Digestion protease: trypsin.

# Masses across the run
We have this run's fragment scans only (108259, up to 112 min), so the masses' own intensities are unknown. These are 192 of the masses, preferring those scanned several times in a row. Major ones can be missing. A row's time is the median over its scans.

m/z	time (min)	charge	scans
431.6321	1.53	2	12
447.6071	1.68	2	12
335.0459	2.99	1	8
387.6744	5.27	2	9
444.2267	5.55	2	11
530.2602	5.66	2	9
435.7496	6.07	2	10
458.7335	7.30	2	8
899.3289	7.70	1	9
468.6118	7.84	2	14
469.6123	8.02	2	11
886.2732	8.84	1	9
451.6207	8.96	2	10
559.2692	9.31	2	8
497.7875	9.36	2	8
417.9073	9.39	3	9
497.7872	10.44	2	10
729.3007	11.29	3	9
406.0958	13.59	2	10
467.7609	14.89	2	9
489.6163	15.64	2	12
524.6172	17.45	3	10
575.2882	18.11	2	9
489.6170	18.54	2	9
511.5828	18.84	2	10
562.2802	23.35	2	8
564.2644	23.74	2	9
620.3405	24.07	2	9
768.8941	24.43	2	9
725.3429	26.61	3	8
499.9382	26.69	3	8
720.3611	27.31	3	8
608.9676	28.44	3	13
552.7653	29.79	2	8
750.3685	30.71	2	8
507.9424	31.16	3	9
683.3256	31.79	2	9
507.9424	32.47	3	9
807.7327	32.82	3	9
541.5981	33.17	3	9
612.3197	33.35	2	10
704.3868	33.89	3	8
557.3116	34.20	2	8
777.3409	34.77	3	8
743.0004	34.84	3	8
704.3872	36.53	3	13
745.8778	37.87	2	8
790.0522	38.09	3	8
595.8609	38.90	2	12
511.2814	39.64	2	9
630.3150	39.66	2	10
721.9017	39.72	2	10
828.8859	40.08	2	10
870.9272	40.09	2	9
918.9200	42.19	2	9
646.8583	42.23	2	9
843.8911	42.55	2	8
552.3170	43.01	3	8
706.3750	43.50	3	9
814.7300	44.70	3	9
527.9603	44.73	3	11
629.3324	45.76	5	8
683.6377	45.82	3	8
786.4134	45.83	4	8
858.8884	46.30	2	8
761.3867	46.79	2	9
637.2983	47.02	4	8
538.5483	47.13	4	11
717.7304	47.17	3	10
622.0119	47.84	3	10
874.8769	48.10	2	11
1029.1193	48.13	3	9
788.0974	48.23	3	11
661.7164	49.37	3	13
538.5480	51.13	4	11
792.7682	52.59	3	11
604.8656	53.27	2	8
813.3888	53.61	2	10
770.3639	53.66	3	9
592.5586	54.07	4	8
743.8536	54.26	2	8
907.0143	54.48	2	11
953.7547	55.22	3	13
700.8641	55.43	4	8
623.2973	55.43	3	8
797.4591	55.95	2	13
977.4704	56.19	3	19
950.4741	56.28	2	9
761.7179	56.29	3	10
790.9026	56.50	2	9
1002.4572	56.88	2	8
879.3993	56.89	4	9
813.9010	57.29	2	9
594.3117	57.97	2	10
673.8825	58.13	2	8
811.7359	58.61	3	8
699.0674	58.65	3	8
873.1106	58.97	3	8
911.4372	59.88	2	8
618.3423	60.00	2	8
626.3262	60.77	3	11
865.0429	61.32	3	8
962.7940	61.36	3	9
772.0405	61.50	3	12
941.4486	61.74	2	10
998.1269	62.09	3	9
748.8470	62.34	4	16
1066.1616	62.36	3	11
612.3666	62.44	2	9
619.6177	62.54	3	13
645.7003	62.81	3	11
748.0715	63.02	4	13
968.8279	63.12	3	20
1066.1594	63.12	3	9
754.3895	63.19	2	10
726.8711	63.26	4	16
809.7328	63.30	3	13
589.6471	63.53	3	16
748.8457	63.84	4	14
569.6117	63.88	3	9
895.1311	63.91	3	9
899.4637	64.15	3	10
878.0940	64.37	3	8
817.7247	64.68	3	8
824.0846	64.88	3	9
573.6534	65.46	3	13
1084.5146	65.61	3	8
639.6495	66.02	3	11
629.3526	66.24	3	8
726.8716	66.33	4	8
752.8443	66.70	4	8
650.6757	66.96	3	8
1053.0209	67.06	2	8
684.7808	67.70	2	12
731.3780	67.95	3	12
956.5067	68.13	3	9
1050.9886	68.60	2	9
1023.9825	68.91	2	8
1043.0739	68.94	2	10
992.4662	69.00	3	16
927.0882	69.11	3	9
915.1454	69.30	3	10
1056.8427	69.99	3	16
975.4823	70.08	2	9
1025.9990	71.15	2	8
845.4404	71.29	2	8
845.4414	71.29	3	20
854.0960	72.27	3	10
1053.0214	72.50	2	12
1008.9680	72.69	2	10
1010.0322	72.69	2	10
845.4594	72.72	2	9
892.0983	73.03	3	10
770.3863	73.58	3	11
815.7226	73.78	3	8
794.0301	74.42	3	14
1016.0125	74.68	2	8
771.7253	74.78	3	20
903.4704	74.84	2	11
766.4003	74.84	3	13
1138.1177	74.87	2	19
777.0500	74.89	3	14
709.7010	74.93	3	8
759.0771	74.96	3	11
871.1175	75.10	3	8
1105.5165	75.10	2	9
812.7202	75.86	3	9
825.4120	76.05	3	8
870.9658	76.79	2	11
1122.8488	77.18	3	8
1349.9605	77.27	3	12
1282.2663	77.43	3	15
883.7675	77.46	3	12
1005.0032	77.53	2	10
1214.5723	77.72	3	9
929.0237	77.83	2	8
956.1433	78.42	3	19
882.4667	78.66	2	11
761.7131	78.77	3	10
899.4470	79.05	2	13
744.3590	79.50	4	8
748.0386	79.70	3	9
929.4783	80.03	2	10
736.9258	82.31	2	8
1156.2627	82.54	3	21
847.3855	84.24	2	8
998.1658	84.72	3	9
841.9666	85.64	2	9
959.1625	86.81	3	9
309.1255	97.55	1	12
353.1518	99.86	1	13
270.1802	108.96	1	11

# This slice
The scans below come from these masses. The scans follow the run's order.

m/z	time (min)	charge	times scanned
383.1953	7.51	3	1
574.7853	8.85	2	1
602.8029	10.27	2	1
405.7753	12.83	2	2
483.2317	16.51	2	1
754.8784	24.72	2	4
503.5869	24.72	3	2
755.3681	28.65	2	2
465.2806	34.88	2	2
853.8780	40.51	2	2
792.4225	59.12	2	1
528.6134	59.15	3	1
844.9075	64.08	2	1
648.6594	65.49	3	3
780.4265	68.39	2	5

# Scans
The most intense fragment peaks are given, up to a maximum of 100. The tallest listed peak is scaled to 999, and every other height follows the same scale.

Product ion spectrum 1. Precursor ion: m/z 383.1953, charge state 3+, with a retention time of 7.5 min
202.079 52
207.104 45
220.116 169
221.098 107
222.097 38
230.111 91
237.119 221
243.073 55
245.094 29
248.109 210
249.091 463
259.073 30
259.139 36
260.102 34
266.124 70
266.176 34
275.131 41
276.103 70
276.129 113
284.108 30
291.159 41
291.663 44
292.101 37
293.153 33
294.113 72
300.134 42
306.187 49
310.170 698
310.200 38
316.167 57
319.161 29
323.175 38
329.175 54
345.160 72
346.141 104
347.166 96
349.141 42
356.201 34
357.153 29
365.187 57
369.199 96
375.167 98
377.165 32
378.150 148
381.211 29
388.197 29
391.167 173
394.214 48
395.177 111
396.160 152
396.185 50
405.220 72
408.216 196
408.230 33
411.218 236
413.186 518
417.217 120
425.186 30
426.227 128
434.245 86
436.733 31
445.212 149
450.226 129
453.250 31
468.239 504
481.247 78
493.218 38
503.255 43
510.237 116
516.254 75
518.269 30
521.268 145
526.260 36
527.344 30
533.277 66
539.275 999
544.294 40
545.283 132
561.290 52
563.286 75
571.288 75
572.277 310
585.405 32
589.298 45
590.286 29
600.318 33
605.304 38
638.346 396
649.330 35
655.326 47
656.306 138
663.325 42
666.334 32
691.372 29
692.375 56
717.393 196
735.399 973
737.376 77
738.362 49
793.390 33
Fragment matches: 310.170 [y2], 411.218 [y3], 468.239 [y4], 539.275 [y5], 638.346 [y6], 735.399 [y7], 436.733 [y8^2], 276.129 [b2], 413.186 [b3], 207.104 [b3^2], 510.237 [b4], 737.376 [b7], 293.153 [y2-NH3], 450.226 [y4-H2O], 521.268 [y5-H2O], 717.393 [y7-H2O], 395.177 [b3-H2O], 396.160 [b3-NH3], 493.218 [b4-NH3], 663.325 [b6-NH3], 230.111 [internal AGT], 329.175 [internal VAGT], 405.220 [internal HPVA], 426.227 [internal PVAGT]
Ranked matches:
- FQHPVAGTYK (0.99)

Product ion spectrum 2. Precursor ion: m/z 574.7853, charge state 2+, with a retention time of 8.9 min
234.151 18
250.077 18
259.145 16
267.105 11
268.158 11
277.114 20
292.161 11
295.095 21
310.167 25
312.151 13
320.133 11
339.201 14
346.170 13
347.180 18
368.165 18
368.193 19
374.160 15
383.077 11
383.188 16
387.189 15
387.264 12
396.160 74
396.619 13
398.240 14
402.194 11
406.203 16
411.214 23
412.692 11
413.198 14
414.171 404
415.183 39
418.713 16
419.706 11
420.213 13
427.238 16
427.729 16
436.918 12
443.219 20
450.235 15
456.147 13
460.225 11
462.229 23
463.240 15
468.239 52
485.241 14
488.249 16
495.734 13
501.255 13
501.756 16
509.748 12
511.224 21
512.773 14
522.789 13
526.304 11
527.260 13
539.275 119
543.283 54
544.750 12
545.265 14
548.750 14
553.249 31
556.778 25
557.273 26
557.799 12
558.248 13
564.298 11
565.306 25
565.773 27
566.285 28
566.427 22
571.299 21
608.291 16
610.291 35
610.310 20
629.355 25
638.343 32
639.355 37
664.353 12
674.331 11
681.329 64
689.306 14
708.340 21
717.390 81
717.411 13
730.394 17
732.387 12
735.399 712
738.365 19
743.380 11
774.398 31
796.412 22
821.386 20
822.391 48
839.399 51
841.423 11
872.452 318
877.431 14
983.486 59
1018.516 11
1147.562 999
Compared with scan 1, this peptide measures about 0.99 Da heavier. Recurring here: scan 1's y2, y3, y4, y5, y6 and y7. Moved by the same mass: scan 1's b2 to 277.114, b3 to 414.171, b4 to 511.224.
Fragment matches: 310.167 [y2], 411.214 [y3], 468.239 [y4], 539.275 [y5], 638.343 [y6], 735.399 [y7], 872.452 [y8], 501.255 [y9^2], 277.114 [b2], 414.171 [b3], 511.224 [b4], 610.291 [b5], 681.329 [b6], 839.399 [b8], 292.161 [y2-H2O], 450.235 [y4-H2O], 717.390 [y7-H2O], 427.729 [y8-H2O^2], 983.486 [y9-H2O], 396.160 [b3-H2O], 821.386 [b8-H2O], 565.773 [p-H2O^2], 267.105 [internal Q(deam)H]
Ranked matches:
- FQ(deam)HPVAGTYK (0.99)

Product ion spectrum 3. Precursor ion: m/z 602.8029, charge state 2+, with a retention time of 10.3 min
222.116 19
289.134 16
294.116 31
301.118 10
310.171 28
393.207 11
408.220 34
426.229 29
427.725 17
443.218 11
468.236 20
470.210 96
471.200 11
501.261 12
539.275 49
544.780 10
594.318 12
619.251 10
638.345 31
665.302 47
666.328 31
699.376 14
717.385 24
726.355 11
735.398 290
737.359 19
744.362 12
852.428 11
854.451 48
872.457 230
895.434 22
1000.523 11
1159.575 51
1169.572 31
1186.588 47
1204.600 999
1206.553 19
Relative to scan 1, this peptide measures about 57.03 Da heavier. Recurring here: that scan's y2, y4, y5, y6 and y7. Shifted by that mass: scan 1's b3 to 470.210.
Fragment matches: 310.171 [y2], 468.236 [y4], 539.275 [y5], 638.345 [y6], 735.398 [y7], 872.457 [y8], 1000.523 [y9], 470.210 [b3], 666.328 [b5], 737.359 [b6], 895.434 [b8], 393.207 [y3-H2O], 717.385 [y7-H2O], 854.451 [y8-H2O], 427.725 [y8-H2O^2], 1204.600 [p], 426.229 [internal PVAGT]
Ranked matches:
- (cam)-FQHPVAGTYK (0.85)
- none of these (0.15)

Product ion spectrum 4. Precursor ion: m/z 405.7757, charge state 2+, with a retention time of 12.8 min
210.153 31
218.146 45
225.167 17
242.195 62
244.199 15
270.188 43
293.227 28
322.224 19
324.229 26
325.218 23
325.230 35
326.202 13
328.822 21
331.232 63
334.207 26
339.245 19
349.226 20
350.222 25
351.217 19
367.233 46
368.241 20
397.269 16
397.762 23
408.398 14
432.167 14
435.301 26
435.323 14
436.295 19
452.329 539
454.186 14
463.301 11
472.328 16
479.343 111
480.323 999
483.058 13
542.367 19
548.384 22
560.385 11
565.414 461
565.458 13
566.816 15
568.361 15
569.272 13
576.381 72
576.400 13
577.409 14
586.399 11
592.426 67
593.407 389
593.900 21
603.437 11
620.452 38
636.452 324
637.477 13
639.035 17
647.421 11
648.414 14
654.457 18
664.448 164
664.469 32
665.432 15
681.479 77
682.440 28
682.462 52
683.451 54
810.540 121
Fragment matches: none
Ranked matches: no reliable match

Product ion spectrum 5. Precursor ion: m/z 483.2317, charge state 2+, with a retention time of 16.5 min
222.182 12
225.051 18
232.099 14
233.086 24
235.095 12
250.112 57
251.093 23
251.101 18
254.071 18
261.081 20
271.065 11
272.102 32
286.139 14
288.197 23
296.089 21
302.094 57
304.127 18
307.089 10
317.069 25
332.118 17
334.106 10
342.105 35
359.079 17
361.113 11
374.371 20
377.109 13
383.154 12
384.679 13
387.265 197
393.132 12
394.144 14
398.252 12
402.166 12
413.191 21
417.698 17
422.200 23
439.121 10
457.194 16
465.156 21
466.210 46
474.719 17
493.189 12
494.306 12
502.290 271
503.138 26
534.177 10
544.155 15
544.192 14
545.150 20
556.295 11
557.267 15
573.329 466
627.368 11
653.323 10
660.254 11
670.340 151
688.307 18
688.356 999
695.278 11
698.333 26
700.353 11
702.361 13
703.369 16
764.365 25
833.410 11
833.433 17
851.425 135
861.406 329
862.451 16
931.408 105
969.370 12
Fragment matches: 288.197 [y2], 387.265 [y3], 502.290 [y4], 573.329 [y5], 688.356 [y6], 851.425 [y7], 393.132 [b3], 556.295 [y5-NH3], 670.340 [y6-H2O], 833.410 [y7-H2O], 417.698 [y7-NH3^2], 261.081 [b2-NH3], 660.254 [b6-H2O], 250.112 [a2], 474.719 [p-NH3^2], 302.094 [internal DAD], 465.156 [internal YDAD]
Ranked matches:
- NYDADVIR (0.99)

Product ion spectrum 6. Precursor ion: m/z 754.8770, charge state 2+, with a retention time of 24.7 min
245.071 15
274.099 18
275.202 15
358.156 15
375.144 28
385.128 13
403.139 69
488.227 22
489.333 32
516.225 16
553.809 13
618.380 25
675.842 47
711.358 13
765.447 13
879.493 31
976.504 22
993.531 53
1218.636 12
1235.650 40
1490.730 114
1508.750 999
Fragment matches: 275.202 [y2], 489.333 [y4], 618.380 [y5], 765.447 [y6], 879.493 [y7], 993.531 [y8], 553.809 [y9^2], 1235.650 [y10], 675.842 [y11^2], 711.358 [y12^2], 274.099 [b3], 403.139 [b4], 516.225 [b5], 976.504 [y8-NH3], 1218.636 [y10-NH3], 385.128 [b4-H2O], 488.227 [a5], 1508.750 [p], 358.156 [internal DEI]
Ranked matches:
- SADEINNFETLKK (0.99)

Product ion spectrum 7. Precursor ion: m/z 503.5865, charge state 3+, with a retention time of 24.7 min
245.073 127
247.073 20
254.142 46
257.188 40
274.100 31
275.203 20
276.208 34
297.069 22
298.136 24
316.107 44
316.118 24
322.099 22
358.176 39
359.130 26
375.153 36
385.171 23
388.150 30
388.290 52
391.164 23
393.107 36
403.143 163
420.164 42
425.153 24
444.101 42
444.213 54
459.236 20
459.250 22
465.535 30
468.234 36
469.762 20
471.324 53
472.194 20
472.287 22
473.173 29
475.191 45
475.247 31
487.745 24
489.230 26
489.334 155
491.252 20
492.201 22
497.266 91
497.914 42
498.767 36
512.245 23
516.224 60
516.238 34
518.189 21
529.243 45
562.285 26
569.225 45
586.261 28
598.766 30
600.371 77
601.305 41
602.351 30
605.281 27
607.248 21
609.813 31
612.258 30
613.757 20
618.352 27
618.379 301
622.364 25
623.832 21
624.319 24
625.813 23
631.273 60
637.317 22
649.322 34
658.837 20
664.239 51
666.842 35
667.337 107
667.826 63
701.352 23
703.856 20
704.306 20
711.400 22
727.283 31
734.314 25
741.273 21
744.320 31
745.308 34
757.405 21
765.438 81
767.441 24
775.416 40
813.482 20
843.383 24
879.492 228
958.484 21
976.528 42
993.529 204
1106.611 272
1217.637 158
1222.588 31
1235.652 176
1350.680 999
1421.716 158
The same neutral mass as scan 6, in a different charge state and at about the same time. The peaks in common include scan 6's b5, y2, y4, y5, y6, y7, y8 and y10.
Fragment matches: 275.203 [y2], 388.290 [y3], 489.334 [y4], 618.379 [y5], 765.438 [y6], 879.492 [y7], 993.529 [y8], 497.266 [y8^2], 1106.611 [y9], 1235.652 [y10], 1350.680 [y11], 1421.716 [y12], 274.100 [b3], 403.143 [b4], 516.224 [b5], 744.320 [b7], 471.324 [y4-H2O], 600.371 [y5-H2O], 1217.637 [y10-H2O], 609.813 [y10-NH3^2], 666.842 [y11-H2O^2], 667.337 [y11-NH3^2], 612.258 [b6-H2O], 727.283 [b7-NH3], 497.914 [p-NH3^3], 245.073 [internal DE]
Ranked matches:
- SADEINNFETLKK (0.99)

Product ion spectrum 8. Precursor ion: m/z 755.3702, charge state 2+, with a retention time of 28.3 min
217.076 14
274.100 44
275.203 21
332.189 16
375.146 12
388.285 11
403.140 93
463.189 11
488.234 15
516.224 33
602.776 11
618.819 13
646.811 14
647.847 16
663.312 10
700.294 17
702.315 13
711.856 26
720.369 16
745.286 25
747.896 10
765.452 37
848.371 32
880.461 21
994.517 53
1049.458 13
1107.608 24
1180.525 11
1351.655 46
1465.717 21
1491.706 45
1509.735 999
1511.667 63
Relative to scan 6, the neutral mass is about 0.99 Da heavier. Shared peaks include scan 6's b3, b4, b5, y2 and y6. Shifted by that mass, divided by the ion's charge: that scan's y7 to 880.461, y8 to 994.517, y12^2 to 711.856.
Fragment matches: 275.203 [y2], 388.285 [y3], 765.452 [y6], 880.461 [y7], 994.517 [y8], 1107.608 [y9], 618.819 [y10^2], 1351.655 [y11], 711.856 [y12^2], 274.100 [b3], 403.140 [b4], 516.224 [b5], 745.286 [b7], 375.146 [a4]
Ranked matches:
- SADEINN(deam)FETLKK (0.95)

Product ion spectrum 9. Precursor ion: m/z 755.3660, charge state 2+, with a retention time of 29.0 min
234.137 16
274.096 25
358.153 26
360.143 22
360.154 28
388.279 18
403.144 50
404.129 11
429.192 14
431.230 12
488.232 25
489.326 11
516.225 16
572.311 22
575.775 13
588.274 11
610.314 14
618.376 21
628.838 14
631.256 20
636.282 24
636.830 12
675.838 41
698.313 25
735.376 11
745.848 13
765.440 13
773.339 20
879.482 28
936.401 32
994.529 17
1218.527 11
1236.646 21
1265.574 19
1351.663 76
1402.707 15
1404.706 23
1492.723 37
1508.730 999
The same precursor as scan 8. A modification may sit on another residue here, which would move the fragments between the two sites. Recurring here: that scan's b4, b5, y6, y8 and y11.
Fragment matches: 489.326 [y4], 618.376 [y5], 765.440 [y6], 879.482 [y7], 994.529 [y8], 1236.646 [y10], 1351.663 [y11], 403.144 [b4], 516.225 [b5], 631.256 [b6], 610.314 [y10-NH3^2], 1404.706 [y12-H2O], 1218.527 [b11-NH3], 488.232 [a5]
Ranked matches:
- SADEIN(deam)NFETLKK (0.98)

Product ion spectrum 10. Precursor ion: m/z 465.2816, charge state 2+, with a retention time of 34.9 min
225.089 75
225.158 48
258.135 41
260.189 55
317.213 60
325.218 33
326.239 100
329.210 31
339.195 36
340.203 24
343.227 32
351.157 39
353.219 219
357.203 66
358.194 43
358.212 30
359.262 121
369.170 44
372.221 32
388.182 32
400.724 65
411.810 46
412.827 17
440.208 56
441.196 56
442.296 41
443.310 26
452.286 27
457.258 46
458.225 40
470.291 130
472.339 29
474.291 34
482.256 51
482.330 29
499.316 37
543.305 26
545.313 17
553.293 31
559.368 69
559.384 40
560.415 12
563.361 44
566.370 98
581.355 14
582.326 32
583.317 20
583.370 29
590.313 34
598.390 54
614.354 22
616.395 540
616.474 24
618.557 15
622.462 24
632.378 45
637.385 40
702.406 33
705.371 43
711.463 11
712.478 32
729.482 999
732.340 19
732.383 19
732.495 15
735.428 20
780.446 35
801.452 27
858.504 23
Fragment matches: none
Ranked matches: none found

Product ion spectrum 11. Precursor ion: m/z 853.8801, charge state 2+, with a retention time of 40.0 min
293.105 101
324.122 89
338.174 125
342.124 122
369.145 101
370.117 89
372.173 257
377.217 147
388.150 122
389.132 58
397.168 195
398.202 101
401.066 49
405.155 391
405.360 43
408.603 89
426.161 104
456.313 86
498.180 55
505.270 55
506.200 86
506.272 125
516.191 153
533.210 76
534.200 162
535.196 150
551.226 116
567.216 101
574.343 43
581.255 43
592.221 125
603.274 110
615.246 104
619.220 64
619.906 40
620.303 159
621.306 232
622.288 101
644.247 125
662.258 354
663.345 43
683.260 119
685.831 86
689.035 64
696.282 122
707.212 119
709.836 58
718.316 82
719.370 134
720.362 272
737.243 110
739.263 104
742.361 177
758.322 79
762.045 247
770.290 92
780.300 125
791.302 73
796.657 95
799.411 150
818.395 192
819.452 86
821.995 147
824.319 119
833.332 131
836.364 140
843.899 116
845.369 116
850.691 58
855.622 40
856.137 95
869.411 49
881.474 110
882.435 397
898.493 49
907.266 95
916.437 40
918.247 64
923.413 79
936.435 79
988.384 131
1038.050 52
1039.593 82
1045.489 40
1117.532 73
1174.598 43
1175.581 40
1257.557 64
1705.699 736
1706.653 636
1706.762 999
Fragment matches: 377.217 [y3], 505.270 [y4], 620.303 [y5], 719.370 [y6], 882.435 [y7], 1045.489 [y8], 405.155 [b4], 534.200 [b5], 662.258 [b6], 988.384 [b8], 603.274 [y5-NH3], 758.322 [y12-NH3^2], 516.191 [b5-H2O], 644.247 [b6-H2O], 845.369 [p-NH3^2]
Ranked matches:
- SSETEQYYVDQMVK (0.99)

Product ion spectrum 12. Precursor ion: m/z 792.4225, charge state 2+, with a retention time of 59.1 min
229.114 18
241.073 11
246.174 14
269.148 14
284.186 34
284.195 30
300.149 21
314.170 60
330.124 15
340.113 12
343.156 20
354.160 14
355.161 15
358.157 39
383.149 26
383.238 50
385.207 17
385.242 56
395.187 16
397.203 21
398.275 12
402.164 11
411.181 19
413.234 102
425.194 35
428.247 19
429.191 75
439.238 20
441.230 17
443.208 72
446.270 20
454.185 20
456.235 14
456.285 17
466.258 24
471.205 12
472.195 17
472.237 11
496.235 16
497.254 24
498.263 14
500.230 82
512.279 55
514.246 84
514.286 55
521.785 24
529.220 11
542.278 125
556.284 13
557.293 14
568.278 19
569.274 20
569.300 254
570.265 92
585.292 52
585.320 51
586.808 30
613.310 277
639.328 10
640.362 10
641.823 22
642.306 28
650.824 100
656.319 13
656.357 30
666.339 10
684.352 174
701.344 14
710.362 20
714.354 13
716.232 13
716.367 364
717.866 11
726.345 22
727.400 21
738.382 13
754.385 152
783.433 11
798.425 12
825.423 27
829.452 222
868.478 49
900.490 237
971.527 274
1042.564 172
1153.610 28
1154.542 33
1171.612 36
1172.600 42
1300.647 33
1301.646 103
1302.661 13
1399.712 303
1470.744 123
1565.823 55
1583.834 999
Fragment matches: 383.238 [y3], 512.279 [y4], 569.300 [y5], 716.367 [y6], 829.452 [y7], 900.490 [y8], 971.527 [y9], 1042.564 [y10], 521.785 [y10^2], 1171.612 [y11], 1300.647 [y12], 650.824 [y12^2], 1399.712 [y13], 1470.744 [y14], 284.195 [b3], 413.234 [b4], 542.278 [b5], 613.310 [b6], 684.352 [b7], 868.478 [b9], 641.823 [y12-H2O^2], 642.306 [y12-NH3^2], 666.339 [b7-H2O], 710.362 [b14-H2O^2], 385.242 [a4], 514.286 [a5], 585.320 [a6], 656.357 [a7], 1583.834 [p], 358.157 [internal VEE]
Ranked matches:
- LAVEEAAALFGEHVK (0.99)

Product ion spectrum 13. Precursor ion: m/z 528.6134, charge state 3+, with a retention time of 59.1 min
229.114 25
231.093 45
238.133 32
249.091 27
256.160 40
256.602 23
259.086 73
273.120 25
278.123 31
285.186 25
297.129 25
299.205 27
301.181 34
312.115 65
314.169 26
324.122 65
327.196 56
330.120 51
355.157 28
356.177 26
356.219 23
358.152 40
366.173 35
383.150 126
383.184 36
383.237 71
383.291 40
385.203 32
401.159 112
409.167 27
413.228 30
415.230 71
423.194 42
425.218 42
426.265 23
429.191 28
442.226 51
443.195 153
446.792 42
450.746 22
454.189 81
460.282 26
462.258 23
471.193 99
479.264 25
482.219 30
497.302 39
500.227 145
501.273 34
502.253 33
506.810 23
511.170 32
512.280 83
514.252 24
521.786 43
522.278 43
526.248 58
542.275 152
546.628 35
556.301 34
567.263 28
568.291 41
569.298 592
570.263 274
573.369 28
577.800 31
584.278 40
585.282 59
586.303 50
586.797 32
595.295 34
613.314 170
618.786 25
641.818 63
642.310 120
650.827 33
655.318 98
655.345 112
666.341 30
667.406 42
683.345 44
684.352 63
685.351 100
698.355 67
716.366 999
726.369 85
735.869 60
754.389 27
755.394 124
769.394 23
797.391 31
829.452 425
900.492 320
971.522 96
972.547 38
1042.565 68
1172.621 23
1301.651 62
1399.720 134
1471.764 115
The same neutral mass as scan 12, at another charge and at about the same time. The peaks in common include scan 12's y6, y7, y8, y9, y10, y10^2, y12^2 and y13.
Fragment matches: 383.237 [y3], 512.280 [y4], 569.298 [y5], 716.366 [y6], 829.452 [y7], 415.230 [y7^2], 900.492 [y8], 450.746 [y8^2], 971.522 [y9], 1042.565 [y10], 521.786 [y10^2], 586.303 [y11^2], 650.827 [y12^2], 1399.720 [y13], 735.869 [y14^2], 542.275 [b5], 613.314 [b6], 684.352 [b7], 755.394 [b8], 698.355 [y6-H2O], 577.800 [y11-NH3^2], 641.818 [y12-H2O^2], 642.310 [y12-NH3^2], 595.295 [b6-H2O], 666.341 [b7-H2O], 366.173 [internal EHV], 423.194 [internal GEHV], 471.193 [internal FGEH]
Ranked matches:
- LAVEEAAALFGEHVK (0.99)

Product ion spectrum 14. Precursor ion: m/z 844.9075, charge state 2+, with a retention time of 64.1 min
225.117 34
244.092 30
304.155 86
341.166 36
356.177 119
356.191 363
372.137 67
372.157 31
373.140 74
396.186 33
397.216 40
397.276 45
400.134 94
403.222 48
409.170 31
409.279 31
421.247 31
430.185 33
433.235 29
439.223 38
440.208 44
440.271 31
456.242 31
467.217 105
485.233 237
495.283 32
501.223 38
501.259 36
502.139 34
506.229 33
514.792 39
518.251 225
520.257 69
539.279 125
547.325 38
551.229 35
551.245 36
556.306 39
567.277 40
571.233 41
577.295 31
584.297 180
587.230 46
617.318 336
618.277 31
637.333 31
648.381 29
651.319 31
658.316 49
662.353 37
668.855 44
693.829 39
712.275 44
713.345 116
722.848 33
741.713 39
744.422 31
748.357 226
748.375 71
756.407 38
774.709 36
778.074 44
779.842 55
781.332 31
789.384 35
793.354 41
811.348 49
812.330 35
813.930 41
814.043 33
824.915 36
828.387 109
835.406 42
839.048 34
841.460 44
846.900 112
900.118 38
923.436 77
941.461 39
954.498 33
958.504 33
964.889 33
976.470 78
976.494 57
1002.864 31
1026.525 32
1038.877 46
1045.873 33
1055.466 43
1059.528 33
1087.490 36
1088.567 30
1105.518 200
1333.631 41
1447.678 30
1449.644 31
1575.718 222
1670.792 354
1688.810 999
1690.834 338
Fragment matches: none
Ranked matches: unknown

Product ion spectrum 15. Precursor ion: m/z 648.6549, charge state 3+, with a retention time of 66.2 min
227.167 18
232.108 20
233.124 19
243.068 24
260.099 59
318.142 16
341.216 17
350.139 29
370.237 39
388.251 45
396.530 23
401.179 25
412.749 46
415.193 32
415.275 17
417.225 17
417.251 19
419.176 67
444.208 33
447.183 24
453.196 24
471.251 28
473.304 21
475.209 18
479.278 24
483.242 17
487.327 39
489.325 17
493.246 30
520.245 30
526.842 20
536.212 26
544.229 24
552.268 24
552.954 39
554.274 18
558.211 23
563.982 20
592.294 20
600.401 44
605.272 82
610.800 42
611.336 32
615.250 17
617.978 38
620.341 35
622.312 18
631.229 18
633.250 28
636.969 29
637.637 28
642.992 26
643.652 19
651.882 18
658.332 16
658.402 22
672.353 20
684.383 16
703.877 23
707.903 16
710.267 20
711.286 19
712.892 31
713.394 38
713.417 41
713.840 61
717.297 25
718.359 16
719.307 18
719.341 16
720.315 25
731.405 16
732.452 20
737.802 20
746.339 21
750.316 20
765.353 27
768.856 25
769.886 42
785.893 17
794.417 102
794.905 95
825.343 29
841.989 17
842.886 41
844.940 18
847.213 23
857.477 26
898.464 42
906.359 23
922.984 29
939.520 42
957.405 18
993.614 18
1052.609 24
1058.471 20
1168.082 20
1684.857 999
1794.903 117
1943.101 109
Fragment matches: 388.251 [y3], 487.327 [y4], 600.401 [y5], 412.749 [y7^2], 939.520 [y8], 1052.609 [y9], 684.383 [y11^2], 712.892 [y12^2], 794.417 [y13^2], 1684.857 [y14], 842.886 [b14^2], 611.336 [y10-NH3^2], 703.877 [y12-H2O^2], 785.893 [y13-NH3^2], 1794.903 [y15-H2O], 898.464 [y15-NH3^2], 720.315 [b12-H2O^2], 232.108 [a2], 642.992 [p-NH3^3], 318.142 [internal PYG], 341.216 [internal LVQ], 415.193 [internal WLD], 447.183 [internal PYGE], 536.212 [internal YGEW], 713.394 [y12^2 13C]
Ranked matches:
- MQPYGEWLDSHLVQLK (0.99)

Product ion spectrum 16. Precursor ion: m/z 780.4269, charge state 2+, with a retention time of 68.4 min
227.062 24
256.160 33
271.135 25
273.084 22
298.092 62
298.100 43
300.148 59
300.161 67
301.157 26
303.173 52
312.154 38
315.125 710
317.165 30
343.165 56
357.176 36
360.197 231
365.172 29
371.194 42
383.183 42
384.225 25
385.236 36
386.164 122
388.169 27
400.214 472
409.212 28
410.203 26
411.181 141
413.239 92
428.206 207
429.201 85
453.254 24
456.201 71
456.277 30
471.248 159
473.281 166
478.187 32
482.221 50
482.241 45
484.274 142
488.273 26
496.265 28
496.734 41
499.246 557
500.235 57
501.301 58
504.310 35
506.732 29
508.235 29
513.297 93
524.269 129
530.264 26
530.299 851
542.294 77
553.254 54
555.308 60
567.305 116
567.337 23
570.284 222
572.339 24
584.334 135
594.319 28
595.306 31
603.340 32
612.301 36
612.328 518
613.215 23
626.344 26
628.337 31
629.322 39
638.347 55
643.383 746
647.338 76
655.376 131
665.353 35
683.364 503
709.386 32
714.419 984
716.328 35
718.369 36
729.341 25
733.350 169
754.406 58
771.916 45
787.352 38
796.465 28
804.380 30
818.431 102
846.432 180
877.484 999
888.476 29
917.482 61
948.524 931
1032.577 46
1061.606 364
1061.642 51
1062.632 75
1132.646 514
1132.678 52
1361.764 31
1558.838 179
Fragment matches: 303.173 [y3], 360.197 [y4], 473.281 [y5], 530.299 [y6], 643.383 [y7], 714.419 [y8], 877.484 [y9], 948.524 [y10], 1061.606 [y11], 1132.646 [y12], 315.125 [b3], 428.206 [b4], 499.246 [b5], 612.328 [b6], 683.364 [b7], 846.432 [b8], 917.482 [b9], 343.165 [y4-NH3], 626.344 [y7-NH3], 298.100 [b3-NH3], 410.203 [b4-H2O], 411.181 [b4-NH3], 482.221 [b5-NH3], 594.319 [b6-H2O], 595.306 [b6-NH3], 665.353 [b7-H2O], 400.214 [a4], 471.248 [a5], 584.334 [a6], 655.376 [a7], 818.431 [a8], 771.916 [p-NH3^2], 357.176 [internal QDI], 413.239 [internal DIAL]
Ranked matches:
- AQDIALAYALGIGGAR (0.99)

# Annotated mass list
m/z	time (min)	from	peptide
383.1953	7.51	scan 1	FQHPVAGTYK
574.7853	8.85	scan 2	FQ(deam)HPVAGTYK
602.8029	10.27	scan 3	(cam)-FQHPVAGTYK
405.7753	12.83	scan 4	unassigned
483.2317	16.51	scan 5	NYDADVIR
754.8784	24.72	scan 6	SADEINNFETLKK
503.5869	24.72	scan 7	SADEINNFETLKK
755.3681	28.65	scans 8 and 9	SADEIN(deam)NFETLKK
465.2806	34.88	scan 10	unassigned
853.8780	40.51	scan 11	SSETEQYYVDQMVK
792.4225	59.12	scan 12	LAVEEAAALFGEHVK
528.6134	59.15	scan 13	LAVEEAAALFGEHVK
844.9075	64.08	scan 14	unassigned
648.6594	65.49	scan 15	MQPYGEWLDSHLVQLK
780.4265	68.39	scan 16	AQDIALAYALGIGGAR